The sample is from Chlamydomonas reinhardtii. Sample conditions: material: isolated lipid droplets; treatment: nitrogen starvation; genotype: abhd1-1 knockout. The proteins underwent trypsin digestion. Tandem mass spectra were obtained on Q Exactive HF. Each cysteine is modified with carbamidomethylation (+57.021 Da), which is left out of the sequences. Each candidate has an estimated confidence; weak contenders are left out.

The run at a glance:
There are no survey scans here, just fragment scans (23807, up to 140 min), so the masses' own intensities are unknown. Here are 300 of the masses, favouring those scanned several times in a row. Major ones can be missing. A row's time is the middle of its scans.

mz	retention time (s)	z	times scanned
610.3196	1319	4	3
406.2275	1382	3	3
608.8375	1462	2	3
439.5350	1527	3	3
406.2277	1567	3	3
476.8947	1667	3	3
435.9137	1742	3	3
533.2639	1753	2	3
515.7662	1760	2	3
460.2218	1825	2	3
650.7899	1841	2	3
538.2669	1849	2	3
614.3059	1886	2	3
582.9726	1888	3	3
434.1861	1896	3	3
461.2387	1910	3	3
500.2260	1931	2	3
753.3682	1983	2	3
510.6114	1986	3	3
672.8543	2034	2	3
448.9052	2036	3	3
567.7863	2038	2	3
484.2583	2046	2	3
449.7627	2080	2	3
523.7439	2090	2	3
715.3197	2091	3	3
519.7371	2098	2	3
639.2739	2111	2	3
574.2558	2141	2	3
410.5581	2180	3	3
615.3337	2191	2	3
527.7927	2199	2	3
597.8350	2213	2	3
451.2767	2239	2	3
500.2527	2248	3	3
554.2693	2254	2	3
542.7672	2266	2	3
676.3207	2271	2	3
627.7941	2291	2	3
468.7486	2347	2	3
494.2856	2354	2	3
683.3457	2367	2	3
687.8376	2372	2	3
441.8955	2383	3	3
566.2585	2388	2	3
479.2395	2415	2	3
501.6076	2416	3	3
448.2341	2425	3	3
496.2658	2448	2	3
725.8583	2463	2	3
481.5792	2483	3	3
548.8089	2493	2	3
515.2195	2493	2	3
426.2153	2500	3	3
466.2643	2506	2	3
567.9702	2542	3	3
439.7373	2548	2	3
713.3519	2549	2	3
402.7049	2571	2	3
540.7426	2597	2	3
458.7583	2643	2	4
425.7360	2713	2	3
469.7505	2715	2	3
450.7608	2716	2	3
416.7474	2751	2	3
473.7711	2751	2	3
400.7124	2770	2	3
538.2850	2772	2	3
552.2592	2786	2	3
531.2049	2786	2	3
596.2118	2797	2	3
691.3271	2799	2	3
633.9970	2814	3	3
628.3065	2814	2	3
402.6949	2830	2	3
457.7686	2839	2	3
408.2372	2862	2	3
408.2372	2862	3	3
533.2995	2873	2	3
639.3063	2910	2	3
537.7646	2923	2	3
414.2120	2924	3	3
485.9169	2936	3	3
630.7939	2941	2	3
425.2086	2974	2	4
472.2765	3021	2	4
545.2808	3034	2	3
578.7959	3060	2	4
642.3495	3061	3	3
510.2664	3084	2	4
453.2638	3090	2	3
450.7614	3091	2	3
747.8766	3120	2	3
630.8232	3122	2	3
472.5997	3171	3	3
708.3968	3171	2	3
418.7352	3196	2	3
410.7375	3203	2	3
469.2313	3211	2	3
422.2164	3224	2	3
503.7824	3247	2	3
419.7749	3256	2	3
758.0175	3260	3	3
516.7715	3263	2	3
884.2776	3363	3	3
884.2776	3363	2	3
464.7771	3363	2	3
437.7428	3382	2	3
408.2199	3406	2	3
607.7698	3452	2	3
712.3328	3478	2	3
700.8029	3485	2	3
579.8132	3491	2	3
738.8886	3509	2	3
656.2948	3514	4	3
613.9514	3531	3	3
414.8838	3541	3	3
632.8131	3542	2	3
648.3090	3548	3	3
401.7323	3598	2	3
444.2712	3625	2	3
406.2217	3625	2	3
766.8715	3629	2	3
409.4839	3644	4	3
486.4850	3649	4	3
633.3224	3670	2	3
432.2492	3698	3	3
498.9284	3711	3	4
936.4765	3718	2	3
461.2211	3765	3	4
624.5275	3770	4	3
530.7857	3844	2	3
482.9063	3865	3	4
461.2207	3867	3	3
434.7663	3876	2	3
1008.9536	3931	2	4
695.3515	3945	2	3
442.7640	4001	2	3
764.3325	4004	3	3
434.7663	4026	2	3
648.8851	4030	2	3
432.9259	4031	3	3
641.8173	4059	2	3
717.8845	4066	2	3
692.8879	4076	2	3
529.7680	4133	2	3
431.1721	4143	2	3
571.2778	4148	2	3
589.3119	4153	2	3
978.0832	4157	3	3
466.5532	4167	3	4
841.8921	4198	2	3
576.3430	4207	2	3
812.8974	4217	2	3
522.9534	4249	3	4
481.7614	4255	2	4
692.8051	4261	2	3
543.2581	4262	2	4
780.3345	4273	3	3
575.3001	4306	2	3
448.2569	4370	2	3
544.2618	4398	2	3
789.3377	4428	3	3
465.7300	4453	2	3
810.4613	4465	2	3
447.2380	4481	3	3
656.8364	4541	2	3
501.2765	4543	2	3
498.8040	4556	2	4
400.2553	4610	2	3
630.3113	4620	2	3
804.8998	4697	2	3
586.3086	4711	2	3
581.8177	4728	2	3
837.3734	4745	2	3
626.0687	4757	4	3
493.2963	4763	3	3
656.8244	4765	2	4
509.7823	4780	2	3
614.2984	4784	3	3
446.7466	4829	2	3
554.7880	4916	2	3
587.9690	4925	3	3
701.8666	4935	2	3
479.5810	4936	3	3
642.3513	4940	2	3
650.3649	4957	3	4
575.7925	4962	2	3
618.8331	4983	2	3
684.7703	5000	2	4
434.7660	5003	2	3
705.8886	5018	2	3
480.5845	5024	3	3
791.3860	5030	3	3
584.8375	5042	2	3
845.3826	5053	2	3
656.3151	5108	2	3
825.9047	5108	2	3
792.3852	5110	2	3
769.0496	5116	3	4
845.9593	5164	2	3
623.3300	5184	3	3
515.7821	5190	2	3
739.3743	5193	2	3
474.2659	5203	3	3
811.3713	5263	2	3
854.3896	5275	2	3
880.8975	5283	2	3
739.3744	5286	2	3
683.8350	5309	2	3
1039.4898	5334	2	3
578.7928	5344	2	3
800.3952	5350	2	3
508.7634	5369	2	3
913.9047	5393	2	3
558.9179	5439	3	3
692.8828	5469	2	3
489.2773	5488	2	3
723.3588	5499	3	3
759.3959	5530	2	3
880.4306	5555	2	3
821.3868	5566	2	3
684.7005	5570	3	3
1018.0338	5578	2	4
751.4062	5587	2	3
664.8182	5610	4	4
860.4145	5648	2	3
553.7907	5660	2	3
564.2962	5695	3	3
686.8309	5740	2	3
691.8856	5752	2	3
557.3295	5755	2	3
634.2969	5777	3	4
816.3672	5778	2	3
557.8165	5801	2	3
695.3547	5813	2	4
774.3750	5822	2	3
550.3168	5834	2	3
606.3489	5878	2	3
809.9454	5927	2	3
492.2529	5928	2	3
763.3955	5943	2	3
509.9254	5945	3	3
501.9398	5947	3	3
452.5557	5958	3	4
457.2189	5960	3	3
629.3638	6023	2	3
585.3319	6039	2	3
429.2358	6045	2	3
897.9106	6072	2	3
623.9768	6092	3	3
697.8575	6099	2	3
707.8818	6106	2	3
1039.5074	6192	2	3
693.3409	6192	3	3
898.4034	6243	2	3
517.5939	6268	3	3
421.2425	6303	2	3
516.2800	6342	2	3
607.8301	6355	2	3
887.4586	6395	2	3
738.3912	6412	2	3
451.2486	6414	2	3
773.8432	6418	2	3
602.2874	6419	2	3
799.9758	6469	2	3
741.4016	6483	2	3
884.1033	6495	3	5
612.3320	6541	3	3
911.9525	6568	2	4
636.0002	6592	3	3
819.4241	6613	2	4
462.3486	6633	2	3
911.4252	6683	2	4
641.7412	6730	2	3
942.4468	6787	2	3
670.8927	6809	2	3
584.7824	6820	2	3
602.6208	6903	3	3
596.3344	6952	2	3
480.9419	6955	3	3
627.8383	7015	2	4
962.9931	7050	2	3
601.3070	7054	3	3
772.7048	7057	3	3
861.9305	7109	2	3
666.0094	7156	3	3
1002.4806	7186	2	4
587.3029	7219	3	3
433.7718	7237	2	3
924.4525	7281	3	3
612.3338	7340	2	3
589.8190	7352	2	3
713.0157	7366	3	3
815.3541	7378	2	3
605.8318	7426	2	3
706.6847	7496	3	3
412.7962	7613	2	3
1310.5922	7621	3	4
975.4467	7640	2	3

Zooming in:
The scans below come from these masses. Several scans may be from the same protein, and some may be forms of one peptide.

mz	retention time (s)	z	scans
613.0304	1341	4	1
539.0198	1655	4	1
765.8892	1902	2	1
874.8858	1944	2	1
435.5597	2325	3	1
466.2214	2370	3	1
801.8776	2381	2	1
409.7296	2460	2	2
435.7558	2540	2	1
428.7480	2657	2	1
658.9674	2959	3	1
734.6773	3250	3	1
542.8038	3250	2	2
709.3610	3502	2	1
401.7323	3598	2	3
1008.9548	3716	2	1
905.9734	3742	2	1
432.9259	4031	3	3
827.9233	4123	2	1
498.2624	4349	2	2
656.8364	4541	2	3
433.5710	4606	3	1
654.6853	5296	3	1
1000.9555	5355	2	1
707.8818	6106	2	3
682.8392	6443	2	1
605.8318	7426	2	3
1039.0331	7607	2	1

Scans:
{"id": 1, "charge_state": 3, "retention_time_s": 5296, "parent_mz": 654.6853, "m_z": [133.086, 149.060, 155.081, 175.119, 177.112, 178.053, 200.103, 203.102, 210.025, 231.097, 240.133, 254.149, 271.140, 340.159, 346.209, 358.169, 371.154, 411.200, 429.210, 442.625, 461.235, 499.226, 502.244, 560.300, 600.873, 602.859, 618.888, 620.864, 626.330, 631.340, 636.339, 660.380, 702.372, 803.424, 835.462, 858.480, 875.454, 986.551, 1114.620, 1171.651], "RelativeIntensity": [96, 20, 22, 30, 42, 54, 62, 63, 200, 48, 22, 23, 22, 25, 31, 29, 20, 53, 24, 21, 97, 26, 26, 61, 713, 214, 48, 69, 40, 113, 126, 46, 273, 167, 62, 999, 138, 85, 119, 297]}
Ions assigned:
y1 +R	175.119
y5	660.380
y7 +PT	858.480
y9 +QK	1114.620
y10 +G	1171.651
b2 +TE	231.097
b5 +GTI	502.244
b4-18	371.154
a2	203.102
Possible peptides: {"TEGTIAFAGQKPTPQFLR": "probable, 90%"}
Source protein: ABC transporter domain-containing protein (CHLRE_07g313250v5, A0A2K3DIH7)

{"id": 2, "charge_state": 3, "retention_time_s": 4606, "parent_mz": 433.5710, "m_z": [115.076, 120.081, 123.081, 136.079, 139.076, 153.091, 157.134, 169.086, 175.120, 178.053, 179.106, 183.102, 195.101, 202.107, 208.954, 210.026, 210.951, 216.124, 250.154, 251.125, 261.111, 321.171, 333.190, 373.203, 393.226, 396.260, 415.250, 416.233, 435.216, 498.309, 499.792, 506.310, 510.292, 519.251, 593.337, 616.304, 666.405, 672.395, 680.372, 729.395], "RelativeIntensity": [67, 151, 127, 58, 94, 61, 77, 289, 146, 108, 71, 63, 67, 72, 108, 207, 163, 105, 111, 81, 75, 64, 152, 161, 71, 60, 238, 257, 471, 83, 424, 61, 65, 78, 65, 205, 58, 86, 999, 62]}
Ions assigned:
y1 +R	175.120
y3 +AS	333.190
y5 +AD	519.251
y6 +P	616.304
y7 +L	729.395
y9^2+ +LR	499.792
y5-18^2+	251.125
Possible peptides: {"NWLRLPADASR": "confident, 99%"}
Source protein: DUF1214 domain-containing protein (CHLRE_01g018450v5, A0A2K3E602)

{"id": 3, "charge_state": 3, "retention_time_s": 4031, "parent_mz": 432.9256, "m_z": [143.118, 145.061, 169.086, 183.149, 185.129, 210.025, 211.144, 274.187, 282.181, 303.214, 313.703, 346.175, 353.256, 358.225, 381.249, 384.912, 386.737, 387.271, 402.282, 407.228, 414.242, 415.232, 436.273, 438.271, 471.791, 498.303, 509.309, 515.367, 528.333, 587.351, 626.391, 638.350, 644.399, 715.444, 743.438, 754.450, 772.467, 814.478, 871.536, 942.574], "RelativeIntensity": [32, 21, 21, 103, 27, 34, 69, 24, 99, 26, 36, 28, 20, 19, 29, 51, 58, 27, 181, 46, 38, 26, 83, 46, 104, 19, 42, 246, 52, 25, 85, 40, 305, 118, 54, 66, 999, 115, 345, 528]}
Ions assigned:
y2 +RK	303.214
y3 +V	402.282
y4 +I	515.367
y6 +AE	715.444
y6^2+	358.225
y7 +G	772.467
y7^2+	386.737
y8 +V	871.536
y8^2+	436.273
y9 +A	942.574
y9^2+	471.791
y10^2+ +L	528.333
b2 +GS	145.061
y5-18^2+	313.703
y7-18	754.450
internal-PL-28	183.149
internal-LA	185.129
internal-PL	211.144
internal-PLA	282.181
internal-PLAV	381.249
internal-PLAVG	438.271
internal-EIVR	498.303
internal-PLAVGA	509.309
Possible peptides: {"GSPLAVGAEIVRK": "confident, 99%"}
Source protein: Mitochondrial substrate carrier protein (CHLRE_16g672650v5, A0A2K3CVN0)

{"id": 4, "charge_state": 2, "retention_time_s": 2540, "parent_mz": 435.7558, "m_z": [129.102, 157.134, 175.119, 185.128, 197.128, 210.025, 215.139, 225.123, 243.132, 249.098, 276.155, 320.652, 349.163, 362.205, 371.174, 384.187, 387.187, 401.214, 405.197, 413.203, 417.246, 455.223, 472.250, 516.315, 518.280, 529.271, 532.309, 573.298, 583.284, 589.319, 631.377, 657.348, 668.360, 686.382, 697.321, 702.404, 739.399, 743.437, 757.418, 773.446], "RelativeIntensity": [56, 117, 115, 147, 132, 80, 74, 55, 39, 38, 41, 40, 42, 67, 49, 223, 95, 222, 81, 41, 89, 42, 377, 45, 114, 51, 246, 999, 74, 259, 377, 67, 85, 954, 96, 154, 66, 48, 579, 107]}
Ions assigned:
y1 +R	175.119
y3 +PE	401.214
y4 +A	472.250
y5 +T	573.298
y6 +L	686.382
y7 +A	757.418
b2 +LA	185.128
y3-17	384.187
y4-17	455.223
a2	157.134
internal-LT-18	197.128
internal-LT	215.139
Possible peptides: {"LALTAPER": "confident, 99%"}
Source protein: AB hydrolase-1 domain-containing protein (CHLRE_11g481250v5, A0A2K3D8Q3)

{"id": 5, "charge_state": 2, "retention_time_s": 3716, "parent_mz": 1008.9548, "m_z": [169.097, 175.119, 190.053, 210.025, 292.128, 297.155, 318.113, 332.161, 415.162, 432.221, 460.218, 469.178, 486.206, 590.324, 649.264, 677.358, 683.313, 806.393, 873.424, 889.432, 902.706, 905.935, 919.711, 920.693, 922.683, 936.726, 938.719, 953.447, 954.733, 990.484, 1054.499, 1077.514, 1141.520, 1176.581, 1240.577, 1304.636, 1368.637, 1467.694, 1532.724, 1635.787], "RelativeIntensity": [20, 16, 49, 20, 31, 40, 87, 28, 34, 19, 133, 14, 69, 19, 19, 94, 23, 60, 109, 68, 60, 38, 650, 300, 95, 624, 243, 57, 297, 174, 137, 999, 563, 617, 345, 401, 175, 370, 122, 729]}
Ions assigned:
y1 +R	175.119
y6	590.324
y7 +S	677.358
y8 +E	806.393
y9 +M[Oxidation]	953.447
y10 +T	1054.499
y11 +S	1141.520
y12 +V	1240.577
y13 +Q	1368.637
b1 +[Acetyl]-M[Oxidation]	190.053
b2 +Q	318.113
b3 +P	415.162
b4 +A	486.206
b5 +Y	649.264
y9-64	889.432
y10-64	990.484
y11-64	1077.514
y12-64	1176.581
y13-64	1304.636
y16-64	1635.787
y17-17^2+	905.935
b4-17	469.178
internal-QPA	297.155
internal-PAY	332.161
internal-QPAY	460.218
Possible peptides: {"[Acetyl]-M[Oxidation]QPAYQVSTM[Oxidation]ESSSGLAR": "confident, 99%"}
Source protein: Uncharacterized protein (CHLRE_02g073600v5, A8I9S4)

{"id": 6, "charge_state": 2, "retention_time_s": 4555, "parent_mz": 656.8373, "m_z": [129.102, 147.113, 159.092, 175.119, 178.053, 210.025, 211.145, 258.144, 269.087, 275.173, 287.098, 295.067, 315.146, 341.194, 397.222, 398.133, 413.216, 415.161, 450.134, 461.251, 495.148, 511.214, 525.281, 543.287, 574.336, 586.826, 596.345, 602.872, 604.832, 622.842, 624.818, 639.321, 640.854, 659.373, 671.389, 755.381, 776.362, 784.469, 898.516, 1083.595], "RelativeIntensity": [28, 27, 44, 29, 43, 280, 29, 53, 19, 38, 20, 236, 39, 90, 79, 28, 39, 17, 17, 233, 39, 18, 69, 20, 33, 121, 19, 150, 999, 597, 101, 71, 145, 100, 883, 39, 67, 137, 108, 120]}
Ions assigned:
y1 +K	147.113
y2 +Q	275.173
y3 +W	461.251
y4 +L	574.336
y5 +P	671.389
y6 +L	784.469
y7 +N	898.516
y9 +GQ	1083.595
b3 +NN[Deamidated]G	287.098
b4 +Q	415.161
y1-18	129.102
y2-17	258.144
b3-18	269.087
b4-17	398.133
internal-PLW	397.222
internal-GQNL	413.216
internal-PLWQ	525.281
immonium W	159.092
Possible peptides: {"NN[Deamidated]GQNLPLWQK": "probable, 95%", "N[Deamidated]NGQNLPLWQK": "unlikely, 5%"}
Source protein: Mitochondrial substrate carrier protein (CHLRE_16g672650v5, A0A2K3CVN0)

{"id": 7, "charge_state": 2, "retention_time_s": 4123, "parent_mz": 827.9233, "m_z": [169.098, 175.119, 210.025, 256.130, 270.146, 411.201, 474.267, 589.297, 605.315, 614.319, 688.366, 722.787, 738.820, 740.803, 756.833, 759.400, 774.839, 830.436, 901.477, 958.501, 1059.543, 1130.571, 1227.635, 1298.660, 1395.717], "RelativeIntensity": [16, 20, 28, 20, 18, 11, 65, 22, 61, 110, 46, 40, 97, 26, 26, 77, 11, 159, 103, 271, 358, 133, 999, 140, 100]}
Ions assigned:
y1 +R	175.119
y4 +ALD	474.267
y5 +D	589.297
y6 +V	688.366
y7 +A	759.400
y8 +A	830.436
y9 +A	901.477
y10 +G	958.501
y11 +T	1059.543
y12 +A	1130.571
y13 +P	1227.635
y13^2+	614.319
y14 +A	1298.660
y15 +P	1395.717
y13-18^2+	605.315
internal-PA	169.098
internal-ASP	256.130
internal-PAT	270.146
Possible peptides: {"TASPAPATGAAAVDALDR": "confident, 99%"}
Source protein: DUF1214 domain-containing protein (CHLRE_01g018450v5, A0A2K3E602)

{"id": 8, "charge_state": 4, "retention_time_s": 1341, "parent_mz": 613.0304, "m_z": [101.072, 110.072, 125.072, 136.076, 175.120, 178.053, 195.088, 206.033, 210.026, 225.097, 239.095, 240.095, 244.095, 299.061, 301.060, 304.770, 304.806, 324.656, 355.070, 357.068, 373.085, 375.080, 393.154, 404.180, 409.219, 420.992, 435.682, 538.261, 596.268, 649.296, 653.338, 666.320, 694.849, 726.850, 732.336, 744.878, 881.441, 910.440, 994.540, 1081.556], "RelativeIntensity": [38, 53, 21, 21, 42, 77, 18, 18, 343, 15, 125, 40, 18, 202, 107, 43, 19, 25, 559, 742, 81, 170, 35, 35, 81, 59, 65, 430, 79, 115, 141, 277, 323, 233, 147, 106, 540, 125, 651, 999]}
Ions assigned:
y1 +R	175.120
y3 +YA	409.219
y4 +E	538.261
y5 +Q	666.320
y7 +SK	881.441
y8 +L	994.540
y9 +S	1081.556
y11^2+ +SH	653.338
y12^2+ +M[Oxidation]	726.850
y5-17	649.296
y5-18^2+	324.656
y12-64^2+	694.849
b3-17	240.095
a2	101.072
internal-GH	195.088
internal-SH	225.097
internal-QD	244.095
immonium H	110.072
immonium Y	136.076
Possible peptides: {"AGQDGHM[Oxidation]NAVM[Oxidation]SHSLSKQEYAR": "probable, 90%"}
Source protein: AB hydrolase-1 domain-containing protein (CHLRE_11g481250v5, A0A2K3D8Q3)

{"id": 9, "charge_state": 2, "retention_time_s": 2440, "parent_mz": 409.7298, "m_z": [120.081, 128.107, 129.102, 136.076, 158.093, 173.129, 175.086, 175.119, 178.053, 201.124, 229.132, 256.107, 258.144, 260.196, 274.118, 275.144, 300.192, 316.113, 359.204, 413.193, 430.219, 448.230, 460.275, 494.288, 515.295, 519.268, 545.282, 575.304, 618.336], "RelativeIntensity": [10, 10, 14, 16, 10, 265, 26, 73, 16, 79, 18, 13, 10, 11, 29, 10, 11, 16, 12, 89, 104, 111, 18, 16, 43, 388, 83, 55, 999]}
Ions assigned:
y1 +R	175.119
y3 +W[Oxidation]A	448.230
y4 +A	519.268
y5 +V	618.336
b2 +SI	201.124
b3 +V	300.192
y1-17	158.093
y2-17	229.132
y3-18	430.219
a2	173.129
internal-AW[Oxidation]	274.118
Possible peptides: {"SIVAW[Oxidation]AR": "likely, 75%"}
Source protein: Uncharacterized protein (CHLRE_02g073600v5, A8I9S4), if the peptide is right

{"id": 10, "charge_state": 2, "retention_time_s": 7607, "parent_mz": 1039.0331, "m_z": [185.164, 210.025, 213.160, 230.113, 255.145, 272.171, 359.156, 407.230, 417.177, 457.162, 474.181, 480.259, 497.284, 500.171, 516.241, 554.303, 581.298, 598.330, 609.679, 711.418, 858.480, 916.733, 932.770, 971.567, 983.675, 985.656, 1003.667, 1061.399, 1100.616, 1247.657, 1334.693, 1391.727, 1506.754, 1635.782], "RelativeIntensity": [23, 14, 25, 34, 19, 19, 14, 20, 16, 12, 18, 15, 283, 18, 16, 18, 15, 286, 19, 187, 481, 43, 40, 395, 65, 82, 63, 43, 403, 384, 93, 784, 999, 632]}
Ions assigned:
y2 +PR	272.171
y4 +PQ	497.284
y5 +T	598.330
y6 +L	711.418
y7 +F	858.480
y8 +I	971.567
y9 +E	1100.616
y10 +F	1247.657
y11 +S	1334.693
y12 +G	1391.727
y13 +D	1506.754
y14 +E	1635.782
b2 +LV	213.160
y2-17	255.145
y4-17	480.259
y5-17	581.298
a2	185.164
internal-TQ	230.113
internal-TQE	359.156
internal-TQED	474.181
Possible peptides: {"LVTQEDGSFEIFLTPQPR": "confident, 99%"}
Source protein: DUF1214 domain-containing protein (CHLRE_01g018450v5, A0A2K3E602)

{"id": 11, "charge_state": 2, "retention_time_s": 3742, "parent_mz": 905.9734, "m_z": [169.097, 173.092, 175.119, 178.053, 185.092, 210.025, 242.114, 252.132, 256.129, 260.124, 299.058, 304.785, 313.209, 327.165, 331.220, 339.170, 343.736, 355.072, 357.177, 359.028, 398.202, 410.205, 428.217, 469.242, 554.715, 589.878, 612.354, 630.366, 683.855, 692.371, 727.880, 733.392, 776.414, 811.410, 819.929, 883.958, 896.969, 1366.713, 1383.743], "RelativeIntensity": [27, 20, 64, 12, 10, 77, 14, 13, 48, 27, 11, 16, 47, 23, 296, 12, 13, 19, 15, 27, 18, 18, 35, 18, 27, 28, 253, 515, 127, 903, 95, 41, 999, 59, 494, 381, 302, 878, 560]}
Against scan 7, this peptide measures about 156.10 Da heavier. Shared peaks include that scan's y1. Moved by the same mass, divided by the ion's charge: that scan's y4 to 630.366 (y5 here), y13 to 1383.743 (y14 here), y13^2+ to 692.371 (y14^2+ here).
Ions assigned:
y1 +R	175.119
y2 +R	331.220
y5 +ALD	630.366
y14	1383.743
y14^2+	692.371
y16^2+ +PA	776.414
y17^2+ +S	819.929
b2 +TA	173.092
b3 +S	260.124
b4 +P	357.177
b5 +A	428.217
y2-18	313.209
y5-18	612.354
y14-17	1366.713
y14-17^2+	683.855
y17-17^2+	811.410
b3-18	242.114
b4-18	339.170
b5-18	410.205
precursor-18^2+	896.969
internal-PA	169.097
internal-SP	185.092
internal-ASP	256.129
internal-ASPA	327.165
internal-PATGA	398.202
internal-PATGAA	469.242
Possible peptides: {"TASPAPATGAAAVDALDRR": "probable, 90%"}
Source protein: DUF1214 domain-containing protein (CHLRE_01g018450v5, A0A2K3E602)

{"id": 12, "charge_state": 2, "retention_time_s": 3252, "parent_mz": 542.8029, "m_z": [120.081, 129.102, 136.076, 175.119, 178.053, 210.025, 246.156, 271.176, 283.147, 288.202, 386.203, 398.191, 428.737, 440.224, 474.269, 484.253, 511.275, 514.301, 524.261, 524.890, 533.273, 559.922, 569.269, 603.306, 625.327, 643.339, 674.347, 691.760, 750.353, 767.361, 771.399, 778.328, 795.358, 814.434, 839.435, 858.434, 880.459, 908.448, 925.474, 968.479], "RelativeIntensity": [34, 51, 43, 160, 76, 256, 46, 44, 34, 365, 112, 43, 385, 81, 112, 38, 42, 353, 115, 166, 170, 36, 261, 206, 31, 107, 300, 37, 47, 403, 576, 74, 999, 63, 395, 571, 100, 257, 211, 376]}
Ions assigned:
y1 +R	175.119
y2 +A	246.156
y4 +VE	474.269
y5 +E	603.306
y6 +A	674.347
y7 +P	771.399
y7^2+	386.203
y8 +S	858.434
Possible peptides: {"LLSPAEVEAR": "confident, 99%"}
Source protein: phytol kinase (CHLRE_17g740100v5, A0A2K3CRN4)

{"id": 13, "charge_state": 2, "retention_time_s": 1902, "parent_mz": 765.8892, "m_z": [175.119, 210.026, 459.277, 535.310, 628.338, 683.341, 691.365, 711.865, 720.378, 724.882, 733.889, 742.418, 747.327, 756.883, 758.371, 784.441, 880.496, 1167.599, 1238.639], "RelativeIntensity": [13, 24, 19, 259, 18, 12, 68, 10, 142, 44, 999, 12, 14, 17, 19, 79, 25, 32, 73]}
Ions assigned:
y1 +R	175.119
y3 +QR	459.277
y6 +PVE	784.441
y9^2+ +ATL	535.310
y11^2+ +AD	628.338
b7	747.327
y7-17	880.496
y10-17	1167.599
y11-17	1238.639
precursor-64^2+	733.889
precursor-18^2+	756.883
Possible peptides: {"M[Oxidation]QADATLPVEQRR": "probable, 90%"}
Source protein: Mitochondrial substrate carrier protein (CHLRE_16g672650v5, A0A2K3CVN0)

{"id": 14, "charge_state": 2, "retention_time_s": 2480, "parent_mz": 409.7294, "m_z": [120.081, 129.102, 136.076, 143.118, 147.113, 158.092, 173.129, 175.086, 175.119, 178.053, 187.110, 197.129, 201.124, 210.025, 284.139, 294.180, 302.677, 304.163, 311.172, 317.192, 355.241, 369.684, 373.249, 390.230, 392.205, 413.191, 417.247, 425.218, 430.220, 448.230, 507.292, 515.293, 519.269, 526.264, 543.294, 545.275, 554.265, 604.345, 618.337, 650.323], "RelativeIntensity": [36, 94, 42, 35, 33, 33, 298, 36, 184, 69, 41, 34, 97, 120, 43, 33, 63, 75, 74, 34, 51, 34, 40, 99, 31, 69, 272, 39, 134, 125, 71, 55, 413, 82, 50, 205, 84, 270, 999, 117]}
Ions assigned:
y1 +R	175.119
y3 +W[Oxidation]A	448.230
y4 +A	519.269
y5 +V	618.337
b2 +SI	201.124
y1-17	158.092
y3-18	430.220
a2	173.129
Possible peptides: {"SIVAW[Oxidation]AR": "likely, 65%"}
Source protein: Uncharacterized protein (CHLRE_02g073600v5, A8I9S4), if the peptide is right

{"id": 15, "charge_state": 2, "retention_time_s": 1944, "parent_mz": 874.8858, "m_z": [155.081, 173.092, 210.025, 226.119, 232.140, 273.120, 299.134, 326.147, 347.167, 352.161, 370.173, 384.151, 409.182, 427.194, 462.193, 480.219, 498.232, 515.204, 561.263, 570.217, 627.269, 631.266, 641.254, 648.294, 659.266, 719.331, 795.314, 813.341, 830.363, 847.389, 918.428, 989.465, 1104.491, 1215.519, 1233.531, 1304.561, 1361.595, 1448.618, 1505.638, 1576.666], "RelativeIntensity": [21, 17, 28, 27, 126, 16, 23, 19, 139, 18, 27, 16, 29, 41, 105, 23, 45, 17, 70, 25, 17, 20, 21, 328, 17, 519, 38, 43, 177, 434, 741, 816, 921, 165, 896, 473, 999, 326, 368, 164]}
Ions assigned:
y2 +GR	232.140
y3 +D	347.167
y4 +D	462.193
y5 +V	561.263
y6 +S	648.294
y7 +A	719.331
y8 +Q	847.389
y9 +A	918.428
y10 +A	989.465
y11 +D	1104.491
y12 +E	1233.531
y13 +A	1304.561
y14 +G	1361.595
y15 +S	1448.618
y16 +G	1505.638
y17 +A	1576.666
b2 +AT	173.092
y6-17	631.266
y8-17	830.363
y12-18	1215.519
b2-18	155.081
b3-18	226.119
b5-18	370.173
b6-18	427.194
b7-18	498.232
b8-18	627.269
b10-18	813.341
internal-AGSG	273.120
Possible peptides: {"ATAGSGAEDAAQASVDDGR": "confident, 99%"}
Source protein: DUF1214 domain-containing protein (CHLRE_01g018450v5, A0A2K3E602)

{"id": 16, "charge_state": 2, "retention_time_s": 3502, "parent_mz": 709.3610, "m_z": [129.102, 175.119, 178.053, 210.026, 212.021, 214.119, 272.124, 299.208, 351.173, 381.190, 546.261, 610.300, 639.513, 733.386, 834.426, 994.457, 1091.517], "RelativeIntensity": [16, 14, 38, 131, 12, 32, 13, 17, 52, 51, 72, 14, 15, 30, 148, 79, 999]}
Ions assigned:
y1 +R	175.119
y7	733.386
y8 +T	834.426
y9 +C	994.457
y10 +P	1091.517
y10^2+	546.261
b3 +GVG	214.119
a2	129.102
Possible peptides: {"GVGLPCTTTEAVGR": "probable, 90%"}
Source protein: NAD-dependent epimerase/dehydratase domain-containing protein (CHLRE_16g650000v5, A8J9I9)

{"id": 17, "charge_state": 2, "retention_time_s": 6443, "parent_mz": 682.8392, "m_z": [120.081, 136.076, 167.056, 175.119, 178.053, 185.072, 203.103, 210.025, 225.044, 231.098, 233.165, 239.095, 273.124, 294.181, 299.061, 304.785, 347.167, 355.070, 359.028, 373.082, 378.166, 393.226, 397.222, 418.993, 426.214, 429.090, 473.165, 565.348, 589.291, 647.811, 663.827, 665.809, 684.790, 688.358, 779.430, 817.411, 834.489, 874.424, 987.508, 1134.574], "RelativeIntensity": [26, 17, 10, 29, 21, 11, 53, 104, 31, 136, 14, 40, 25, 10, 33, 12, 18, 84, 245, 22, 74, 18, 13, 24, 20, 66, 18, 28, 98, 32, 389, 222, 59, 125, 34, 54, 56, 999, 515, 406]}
Ions assigned:
y1 +R	175.119
y3 +GD	347.167
y5 +LE	589.291
y6 +V	688.358
y7 +E	817.411
y8 +G	874.424
y9 +L	987.508
y10 +F	1134.574
b2 +TE	231.098
b3 +F	378.166
y2-17	273.124
a2	203.103
immonium F	120.081
Possible peptides: {"TEFLGEVLEGDR": "confident, 99%"}
Source protein: Transmembrane 9 superfamily member (CHLRE_16g675958v5, A0A2K3CTZ8)

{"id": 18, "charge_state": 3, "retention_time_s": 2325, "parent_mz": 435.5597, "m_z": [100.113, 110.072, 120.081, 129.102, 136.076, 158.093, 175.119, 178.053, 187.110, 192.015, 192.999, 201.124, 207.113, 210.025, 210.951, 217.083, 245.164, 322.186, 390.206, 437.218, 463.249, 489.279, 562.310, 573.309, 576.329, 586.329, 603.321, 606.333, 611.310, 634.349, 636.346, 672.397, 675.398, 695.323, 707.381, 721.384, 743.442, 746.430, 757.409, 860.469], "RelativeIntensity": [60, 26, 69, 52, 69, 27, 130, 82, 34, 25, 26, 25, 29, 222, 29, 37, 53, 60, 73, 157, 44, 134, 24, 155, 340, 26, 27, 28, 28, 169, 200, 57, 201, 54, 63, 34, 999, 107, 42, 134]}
Ions assigned:
y1 +R	175.119
y3 +CK	463.249
y4 +L	576.329
y5 +V	675.398
y6 +A	746.430
y7 +N	860.469
b2 +TD	217.083
y1-17	158.093
Possible peptides: {"TDVENAVLCKR": "confident, 99%"}
Source protein: Transmembrane 9 superfamily member (CHLRE_16g675958v5, A0A2K3CTZ8)

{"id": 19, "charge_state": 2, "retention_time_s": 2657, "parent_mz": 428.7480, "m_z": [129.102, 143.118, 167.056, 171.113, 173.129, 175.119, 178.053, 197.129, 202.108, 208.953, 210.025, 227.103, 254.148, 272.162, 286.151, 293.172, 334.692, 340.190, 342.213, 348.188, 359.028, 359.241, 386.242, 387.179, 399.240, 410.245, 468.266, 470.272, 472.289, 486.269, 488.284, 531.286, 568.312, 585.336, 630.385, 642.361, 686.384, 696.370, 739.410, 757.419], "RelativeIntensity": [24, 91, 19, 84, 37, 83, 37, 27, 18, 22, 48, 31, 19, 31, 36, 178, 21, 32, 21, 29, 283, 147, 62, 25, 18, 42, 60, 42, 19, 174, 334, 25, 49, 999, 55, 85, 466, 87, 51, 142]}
Ions assigned:
y1 +R	175.119
y3 +LA	359.241
y4 +E	488.284
y5 +P	585.336
y5^2+	293.172
y6 +T	686.384
b2 +GL	171.113
b3 +T	272.162
y3-17	342.213
y4-18	470.272
y5-17	568.312
y6-18^2+	334.692
b3-18	254.148
a2	143.118
internal-PE	227.103
Possible peptides: {"GLTPELAR": "confident, 99%"}
Source protein: Uncharacterized protein (CHLRE_02g107550v5, A8I3U7)

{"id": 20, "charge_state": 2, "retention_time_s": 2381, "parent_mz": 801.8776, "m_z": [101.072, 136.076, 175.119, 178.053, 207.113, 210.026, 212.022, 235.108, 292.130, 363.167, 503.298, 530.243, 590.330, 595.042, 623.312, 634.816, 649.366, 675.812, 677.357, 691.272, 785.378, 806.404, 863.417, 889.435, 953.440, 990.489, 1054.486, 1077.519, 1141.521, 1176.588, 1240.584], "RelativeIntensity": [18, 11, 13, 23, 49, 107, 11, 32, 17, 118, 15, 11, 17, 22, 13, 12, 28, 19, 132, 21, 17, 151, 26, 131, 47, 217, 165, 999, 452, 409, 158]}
Relative to scan 5, the neutral mass is about 414.15 Da lighter. The peaks in common include scan 5's y1, y6, y7, y8, y9, y10, y11 and y12. Moved by the same mass: scan 5's b5 to 235.108 (b2 here).
Ions assigned:
y1 +R	175.119
y5	503.298
y6 +S	590.330
y7 +S	677.357
y8 +E	806.404
y9 +M[Oxidation]	953.440
y10 +T	1054.486
y11 +S	1141.521
y12 +V	1240.584
b2 +AY	235.108
b3 +Q	363.167
y9-64	889.435
y10-64	990.489
y11-64	1077.519
y12-64	1176.588
y13-18^2+	675.812
a2	207.113
immonium Q	101.072
immonium Y	136.076
Possible peptides: {"AYQVSTM[Oxidation]ESSSGLAR": "confident, 99%"}
Source protein: Uncharacterized protein (CHLRE_02g073600v5, A8I9S4)

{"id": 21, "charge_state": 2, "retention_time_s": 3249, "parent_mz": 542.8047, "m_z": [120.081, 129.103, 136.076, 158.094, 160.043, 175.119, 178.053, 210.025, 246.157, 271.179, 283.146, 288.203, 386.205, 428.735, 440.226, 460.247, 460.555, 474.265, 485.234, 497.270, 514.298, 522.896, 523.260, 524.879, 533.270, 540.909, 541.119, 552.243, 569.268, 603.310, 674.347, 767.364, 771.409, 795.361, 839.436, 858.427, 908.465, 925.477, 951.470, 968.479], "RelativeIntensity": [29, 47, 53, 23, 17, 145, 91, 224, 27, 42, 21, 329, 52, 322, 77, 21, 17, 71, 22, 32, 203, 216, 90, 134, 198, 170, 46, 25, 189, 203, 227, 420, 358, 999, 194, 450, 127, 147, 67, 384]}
Same precursor as scan 12 and at about the same time. Shared peaks include scan 12's y1, y2, y4, y5, y6, y7, y7^2+ and y8.
Ions assigned:
y1 +R	175.119
y2 +A	246.157
y4 +VE	474.265
y5 +E	603.310
y6 +A	674.347
y7 +P	771.409
y7^2+	386.205
y8 +S	858.427
y1-17	158.094
Possible peptides: {"LLSPAEVEAR": "confident, 99%"}
Source protein: phytol kinase (CHLRE_17g740100v5, A0A2K3CRN4)

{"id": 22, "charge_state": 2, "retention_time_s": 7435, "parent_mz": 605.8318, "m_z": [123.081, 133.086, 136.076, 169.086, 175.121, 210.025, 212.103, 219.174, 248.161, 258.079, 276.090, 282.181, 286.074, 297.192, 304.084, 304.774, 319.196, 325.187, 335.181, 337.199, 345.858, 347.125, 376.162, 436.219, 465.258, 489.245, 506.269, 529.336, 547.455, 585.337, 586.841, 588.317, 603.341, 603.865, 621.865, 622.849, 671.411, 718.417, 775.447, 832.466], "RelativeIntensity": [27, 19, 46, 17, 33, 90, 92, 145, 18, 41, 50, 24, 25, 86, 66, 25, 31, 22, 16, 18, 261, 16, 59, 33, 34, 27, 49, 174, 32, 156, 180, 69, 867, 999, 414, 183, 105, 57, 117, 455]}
Ions assigned:
y2 +TK	248.161
y3 +A	319.196
y8	775.447
y9 +G	832.466
b5	436.219
b6-18	489.245
Possible peptides: {"[Gln->pyro-Glu]-QVPAGARATGATK": "probable, 90%"}
Source protein: Uncharacterized protein (CHLRE_05g236501v5, A0A2K3DSU2)

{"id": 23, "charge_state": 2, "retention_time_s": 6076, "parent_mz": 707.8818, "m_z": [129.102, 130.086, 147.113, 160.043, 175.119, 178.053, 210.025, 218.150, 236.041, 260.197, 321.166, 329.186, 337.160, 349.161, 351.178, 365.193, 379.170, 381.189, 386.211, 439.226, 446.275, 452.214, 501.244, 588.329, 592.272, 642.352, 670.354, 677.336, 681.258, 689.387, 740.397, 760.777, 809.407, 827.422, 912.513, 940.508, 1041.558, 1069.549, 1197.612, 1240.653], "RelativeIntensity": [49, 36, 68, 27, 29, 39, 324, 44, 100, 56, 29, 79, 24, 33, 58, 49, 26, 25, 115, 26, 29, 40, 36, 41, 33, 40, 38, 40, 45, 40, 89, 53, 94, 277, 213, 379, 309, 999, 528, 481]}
Ions assigned: -
Possible peptides: no reliable match

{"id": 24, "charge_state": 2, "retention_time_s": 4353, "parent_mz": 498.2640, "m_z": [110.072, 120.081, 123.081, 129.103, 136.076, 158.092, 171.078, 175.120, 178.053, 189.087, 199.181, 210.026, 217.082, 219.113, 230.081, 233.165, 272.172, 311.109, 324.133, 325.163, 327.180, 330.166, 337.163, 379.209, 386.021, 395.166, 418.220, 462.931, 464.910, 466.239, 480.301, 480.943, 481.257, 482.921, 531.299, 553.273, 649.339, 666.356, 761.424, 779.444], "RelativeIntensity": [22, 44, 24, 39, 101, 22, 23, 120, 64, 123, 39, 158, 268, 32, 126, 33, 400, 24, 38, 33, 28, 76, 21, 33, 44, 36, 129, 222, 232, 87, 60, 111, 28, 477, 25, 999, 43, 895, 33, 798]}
Ions assigned:
y1 +R	175.120
y3 +FG	379.209
y4 +S	466.239
y5 +S	553.273
y6 +L	666.356
y7 +L	779.444
b2 +SE	217.082
b3 +L	330.166
y1-17	158.092
y7-18	761.424
a2	189.087
immonium F	120.081
Possible peptides: {"SELLSSFGR": "probable, 90%"}
Source protein: MICOS complex subunit MIC60 (CHLRE_08g358950v5, A0A2K3DGB1)

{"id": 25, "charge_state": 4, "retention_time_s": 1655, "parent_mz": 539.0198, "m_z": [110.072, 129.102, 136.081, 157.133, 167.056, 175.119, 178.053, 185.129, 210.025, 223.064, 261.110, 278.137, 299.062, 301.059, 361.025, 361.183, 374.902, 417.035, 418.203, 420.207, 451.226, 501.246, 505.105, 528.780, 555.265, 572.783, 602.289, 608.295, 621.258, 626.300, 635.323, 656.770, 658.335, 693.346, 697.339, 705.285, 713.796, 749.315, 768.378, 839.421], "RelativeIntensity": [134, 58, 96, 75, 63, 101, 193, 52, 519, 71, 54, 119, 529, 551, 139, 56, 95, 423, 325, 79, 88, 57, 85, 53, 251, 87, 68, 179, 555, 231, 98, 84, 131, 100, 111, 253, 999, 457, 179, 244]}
Ions assigned:
y1 +R	175.119
y3 +GE	361.183
y4 +G	418.203
y5 +H	555.265
y5^2+	278.137
y6 +A	626.300
y7 +A	697.339
y8 +A	768.378
y9 +A	839.421
y9^2+	420.207
b2 +AL	185.129
b4 +EH	451.226
b13^2+	572.783
b14^2+ +A	608.295
b16^2+ +VA	693.346
a2	157.133
immonium H	110.072
Possible peptides: {"ALEHGTAAAAGHGAVAAAAHGGER": "confident, 99%"}
Source protein: Uncharacterized protein (CHLRE_17g731200v5, A0A2K3CQY6)

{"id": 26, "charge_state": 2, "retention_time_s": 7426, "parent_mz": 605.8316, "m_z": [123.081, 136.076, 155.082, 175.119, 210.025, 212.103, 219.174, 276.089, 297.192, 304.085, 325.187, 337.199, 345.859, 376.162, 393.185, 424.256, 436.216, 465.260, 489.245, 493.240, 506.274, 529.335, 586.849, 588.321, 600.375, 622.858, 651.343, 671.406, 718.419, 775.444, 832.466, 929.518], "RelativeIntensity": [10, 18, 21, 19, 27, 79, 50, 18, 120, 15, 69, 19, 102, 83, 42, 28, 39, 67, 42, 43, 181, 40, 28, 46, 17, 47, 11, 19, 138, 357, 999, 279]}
Same precursor as scan 22 and at about the same time. Recurring here: that scan's b5, y8 and y9.
Ions assigned:
y8	775.444
y9 +G	832.466
b5	436.216
b6-18	489.245
internal-VPAG	325.187
Possible peptides: {"[Gln->pyro-Glu]-QVPAGARATGATK": "possible, 55%"}
Source protein: Uncharacterized protein (CHLRE_05g236501v5, A0A2K3DSU2), if the peptide is right

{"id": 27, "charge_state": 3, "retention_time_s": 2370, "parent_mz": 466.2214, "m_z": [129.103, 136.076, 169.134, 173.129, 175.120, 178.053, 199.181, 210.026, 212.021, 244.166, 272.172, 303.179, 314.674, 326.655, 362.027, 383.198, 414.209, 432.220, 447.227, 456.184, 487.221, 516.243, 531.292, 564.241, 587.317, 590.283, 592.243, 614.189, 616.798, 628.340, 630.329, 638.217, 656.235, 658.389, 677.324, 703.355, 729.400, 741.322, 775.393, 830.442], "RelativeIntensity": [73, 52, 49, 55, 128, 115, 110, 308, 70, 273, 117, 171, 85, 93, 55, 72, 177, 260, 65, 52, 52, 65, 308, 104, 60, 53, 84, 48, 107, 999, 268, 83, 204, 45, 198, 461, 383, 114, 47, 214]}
Ions assigned:
y1 +R	175.120
y2 +Q	303.179
y3 +E	432.220
y4 +V	531.292
y5 +P	628.340
y5^2+	314.674
b6	656.235
y3-18	414.209
y11-17^2+	616.798
b6-18	638.217
Possible peptides: {"M[Oxidation]QADATLPVEQR + a sodium ion in place of a proton (+21.982 Da) (site open)": "probable, 90%"}
Source protein: Mitochondrial substrate carrier protein (CHLRE_16g672650v5, A0A2K3CVN0)

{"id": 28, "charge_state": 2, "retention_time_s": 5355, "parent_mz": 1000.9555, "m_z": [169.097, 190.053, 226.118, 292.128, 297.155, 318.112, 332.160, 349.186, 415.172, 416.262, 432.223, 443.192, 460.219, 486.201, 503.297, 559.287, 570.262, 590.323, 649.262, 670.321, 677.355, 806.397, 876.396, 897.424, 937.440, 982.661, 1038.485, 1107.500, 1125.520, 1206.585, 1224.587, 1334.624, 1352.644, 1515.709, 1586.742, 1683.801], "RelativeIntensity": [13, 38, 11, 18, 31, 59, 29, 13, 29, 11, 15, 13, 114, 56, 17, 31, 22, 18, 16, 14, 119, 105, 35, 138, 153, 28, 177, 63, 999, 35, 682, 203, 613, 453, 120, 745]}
Against scan 5, this peptide measures about 16.00 Da lighter. Recurring here: that scan's b1, b2, b4, b5, y6, y7 and y8. Shifted by that mass: scan 5's y9 to 937.440, y10 to 1038.485, y11 to 1125.520, y12 to 1224.587, y13 to 1352.644.
Ions assigned:
y4	416.262
y5 +S	503.297
y6 +S	590.323
y7 +S	677.355
y8 +E	806.397
y9 +M	937.440
y10 +T	1038.485
y11 +S	1125.520
y12 +V	1224.587
y13 +Q	1352.644
y14 +Y	1515.709
y15 +A	1586.742
y16 +P	1683.801
b1 +[Acetyl]-M[Oxidation]	190.053
b2 +Q	318.112
b4 +PA	486.201
b5 +Y	649.262
b7 +QV	876.396
y9-18^2+	460.219
y11-18	1107.500
y12-18	1206.585
y13-18	1334.624
y17-18^2+	897.424
internal-PA	169.097
internal-QP	226.118
internal-YQ	292.128
internal-QPA	297.155
internal-PAY	332.160
internal-PAYQV	559.287
Possible peptides: {"[Acetyl]-M[Oxidation]QPAYQVSTMESSSGLAR": "confident, 99%"}
Source protein: Uncharacterized protein (CHLRE_02g073600v5, A8I9S4)

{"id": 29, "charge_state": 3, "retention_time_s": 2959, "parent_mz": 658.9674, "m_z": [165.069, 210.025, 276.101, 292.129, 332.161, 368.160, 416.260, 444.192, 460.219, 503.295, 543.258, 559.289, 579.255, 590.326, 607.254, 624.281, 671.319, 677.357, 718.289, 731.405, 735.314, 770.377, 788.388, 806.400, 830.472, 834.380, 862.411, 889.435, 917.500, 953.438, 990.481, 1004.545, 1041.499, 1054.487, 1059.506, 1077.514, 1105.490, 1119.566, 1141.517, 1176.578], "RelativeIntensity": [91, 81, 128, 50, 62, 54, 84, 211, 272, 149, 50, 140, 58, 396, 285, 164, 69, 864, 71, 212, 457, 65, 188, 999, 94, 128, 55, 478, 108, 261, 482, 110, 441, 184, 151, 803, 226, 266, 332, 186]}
Relative to scan 28, the neutral mass is about 26.02 Da lighter. Shared peaks include scan 28's y4, y5, y6, y7 and y8.
Ions assigned:
y4	416.260
y5 +S	503.295
y6 +S	590.326
y7 +S	677.357
y8 +E	806.400
y9 +M[Oxidation]	953.438
y10 +T	1054.487
y11 +S	1141.517
b2 +M[Oxidation]Q	276.101
b4 +PA	444.192
b5 +Y	607.254
b6 +Q	735.314
b7 +V	834.380
y8-18	788.388
y9-64	889.435
y10-64	990.481
y11-64	1077.514
y12-64	1176.578
b5-64	543.258
b6-64	671.319
b6-17	718.289
internal-YQ	292.129
internal-PAY	332.161
internal-QPAY	460.219
internal-PAYQV	559.289
Possible peptides: {"M[Oxidation]QPAYQVSTM[Oxidation]ESSSGLAR": "confident, 99%"}
Source protein: Uncharacterized protein (CHLRE_02g073600v5, A8I9S4)

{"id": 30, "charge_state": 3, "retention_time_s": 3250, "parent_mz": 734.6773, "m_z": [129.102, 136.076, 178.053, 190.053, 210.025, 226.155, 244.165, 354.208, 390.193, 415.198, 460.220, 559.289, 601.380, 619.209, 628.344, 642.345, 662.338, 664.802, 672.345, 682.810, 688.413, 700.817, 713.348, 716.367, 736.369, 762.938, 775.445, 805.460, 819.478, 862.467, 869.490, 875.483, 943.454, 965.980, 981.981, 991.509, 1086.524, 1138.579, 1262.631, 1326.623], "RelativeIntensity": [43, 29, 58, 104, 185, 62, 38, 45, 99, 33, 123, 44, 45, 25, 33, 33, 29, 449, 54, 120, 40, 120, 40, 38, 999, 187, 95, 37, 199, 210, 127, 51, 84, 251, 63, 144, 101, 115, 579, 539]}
Compared with scan 5, the neutral mass is about 185.12 Da heavier. The peaks in common include that scan's b1. Shifted by that mass: scan 5's y6 to 775.445 (y8 here), y7 to 862.467 (y9 here), y8 to 991.509 (y10 here), y11 to 1326.623 (y13 here).
Ions assigned:
y6	601.380
y7 +S	688.413
y8 +S	775.445
y9 +S	862.467
y10 +E	991.509
y13 +STM[Oxidation]	1326.623
y14^2+ +V	713.348
b1 +[Acetyl]-M[Oxidation]	190.053
y1-18	129.102
y13-64	1262.631
internal-QPAY	460.220
internal-PAYQV	559.289
immonium Y	136.076
Possible peptides: {"[Acetyl]-M[Oxidation]QPAYQVSTM[Oxidation]ESSSGLARGK": "probable, 90%"}
Source protein: Uncharacterized protein (CHLRE_02g073600v5, A8I9S4)

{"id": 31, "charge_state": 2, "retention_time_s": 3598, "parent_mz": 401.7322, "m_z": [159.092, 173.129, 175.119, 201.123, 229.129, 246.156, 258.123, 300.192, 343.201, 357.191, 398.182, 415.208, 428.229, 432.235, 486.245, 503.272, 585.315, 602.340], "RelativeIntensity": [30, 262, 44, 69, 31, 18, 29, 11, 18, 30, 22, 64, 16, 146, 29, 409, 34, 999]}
Ions assigned:
y1 +R	175.119
y2 +A	246.156
y3 +W	432.235
y4 +A	503.272
y5 +V	602.340
b2 +SI	201.123
b3 +V	300.192
y2-17	229.129
y3-17	415.208
y4-17	486.245
y5-17	585.315
a2	173.129
internal-AW	258.123
internal-VAW	357.191
internal-VAWA	428.229
immonium W	159.092
Possible peptides: {"SIVAWAR": "confident, 99%"}
Source protein: Uncharacterized protein (CHLRE_02g073600v5, A8I9S4)

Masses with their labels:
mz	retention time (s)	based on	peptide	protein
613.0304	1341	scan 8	AGQDGHM[Oxidation]NAVM[Oxidation]SHSLSKQEYAR	AB hydrolase-1 domain-containing protein (A0A2K3D8Q3)
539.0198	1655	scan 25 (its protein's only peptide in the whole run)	ALEHGTAAAAGHGAVAAAAHGGER	Uncharacterized protein (A0A2K3CQY6) (rests on one peptide)
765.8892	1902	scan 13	M[Oxidation]QADATLPVEQRR	Mitochondrial substrate carrier protein (A0A2K3CVN0)
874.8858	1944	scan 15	ATAGSGAEDAAQASVDDGR	DUF1214 domain-containing protein (A0A2K3E602)
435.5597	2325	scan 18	TDVENAVLCKR	Transmembrane 9 superfamily member (A0A2K3CTZ8)
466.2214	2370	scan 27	M[Oxidation]QADATLPVEQR + a sodium ion in place of a proton (+21.982 Da) (site open)	Mitochondrial substrate carrier protein (A0A2K3CVN0)
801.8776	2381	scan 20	AYQVSTM[Oxidation]ESSSGLAR	Uncharacterized protein (A8I9S4)
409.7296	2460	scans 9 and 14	SIVAW[Oxidation]AR (uncertain)	Uncharacterized protein (A8I9S4), if the peptide is right
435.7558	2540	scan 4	LALTAPER	AB hydrolase-1 domain-containing protein (A0A2K3D8Q3)
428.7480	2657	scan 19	GLTPELAR	Uncharacterized protein (A8I3U7)
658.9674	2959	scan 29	M[Oxidation]QPAYQVSTM[Oxidation]ESSSGLAR	Uncharacterized protein (A8I9S4)
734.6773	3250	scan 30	[Acetyl]-M[Oxidation]QPAYQVSTM[Oxidation]ESSSGLARGK	Uncharacterized protein (A8I9S4)
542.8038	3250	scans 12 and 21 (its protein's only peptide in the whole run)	LLSPAEVEAR	phytol kinase (A0A2K3CRN4) (rests on one peptide)
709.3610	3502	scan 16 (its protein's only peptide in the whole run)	GVGLPCTTTEAVGR	NAD-dependent epimerase/dehydratase domain-containing protein (A8J9I9) (rests on one peptide)
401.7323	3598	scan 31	SIVAWAR	Uncharacterized protein (A8I9S4)
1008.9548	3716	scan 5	[Acetyl]-M[Oxidation]QPAYQVSTM[Oxidation]ESSSGLAR	Uncharacterized protein (A8I9S4)
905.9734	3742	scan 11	TASPAPATGAAAVDALDRR	DUF1214 domain-containing protein (A0A2K3E602)
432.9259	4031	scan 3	GSPLAVGAEIVRK	Mitochondrial substrate carrier protein (A0A2K3CVN0)
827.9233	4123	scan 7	TASPAPATGAAAVDALDR	DUF1214 domain-containing protein (A0A2K3E602)
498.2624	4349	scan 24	SELLSSFGR	MICOS complex subunit MIC60 (A0A2K3DGB1)
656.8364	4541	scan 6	NN[Deamidated]GQNLPLWQK (site uncertain)	Mitochondrial substrate carrier protein (A0A2K3CVN0)
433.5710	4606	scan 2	NWLRLPADASR	DUF1214 domain-containing protein (A0A2K3E602)
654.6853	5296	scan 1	TEGTIAFAGQKPTPQFLR	ABC transporter domain-containing protein (A0A2K3DIH7)
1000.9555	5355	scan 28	[Acetyl]-M[Oxidation]QPAYQVSTMESSSGLAR	Uncharacterized protein (A8I9S4)
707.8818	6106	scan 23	no label	-
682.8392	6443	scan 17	TEFLGEVLEGDR	Transmembrane 9 superfamily member (A0A2K3CTZ8)
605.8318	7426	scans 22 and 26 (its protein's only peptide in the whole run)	[Gln->pyro-Glu]-QVPAGARATGATK	Uncharacterized protein (A0A2K3DSU2) (rests on one peptide)
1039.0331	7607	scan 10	LVTQEDGSFEIFLTPQPR	DUF1214 domain-containing protein (A0A2K3E602)

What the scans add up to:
- Scans 2, 7, 10, 11 and 15: 5 peptides of DUF1214 domain-containing protein (CHLRE_01g018450v5, A0A2K3E602). These scans cover residues 3-21, 46-64, 158-175 and 178-188 of its 443 residues.
- Scans 3, 6, 13 and 27: 4 peptides of Mitochondrial substrate carrier protein (CHLRE_16g672650v5, A0A2K3CVN0). These scans cover residues 23-35, 74-84 and 109-121 of its 275 residues.
- Scans 4 and 8: 2 peptides of AB hydrolase-1 domain-containing protein (CHLRE_11g481250v5, A0A2K3D8Q3). These scans cover residues 171-178 and 263-284 of its 381 residues.
- Scans 5, 20, 28, 29, 30 and 31: 4 peptides of Uncharacterized protein (CHLRE_02g073600v5, A8I9S4). These scans cover residues 1-20 and 59-65 of its 72 residues. Scans 9 and 14 may belong here too.
- Scans 17 and 18: 2 peptides of Transmembrane 9 superfamily member (CHLRE_16g675958v5, A0A2K3CTZ8). These scans cover residues 35-46 and 58-68 of its 554 residues.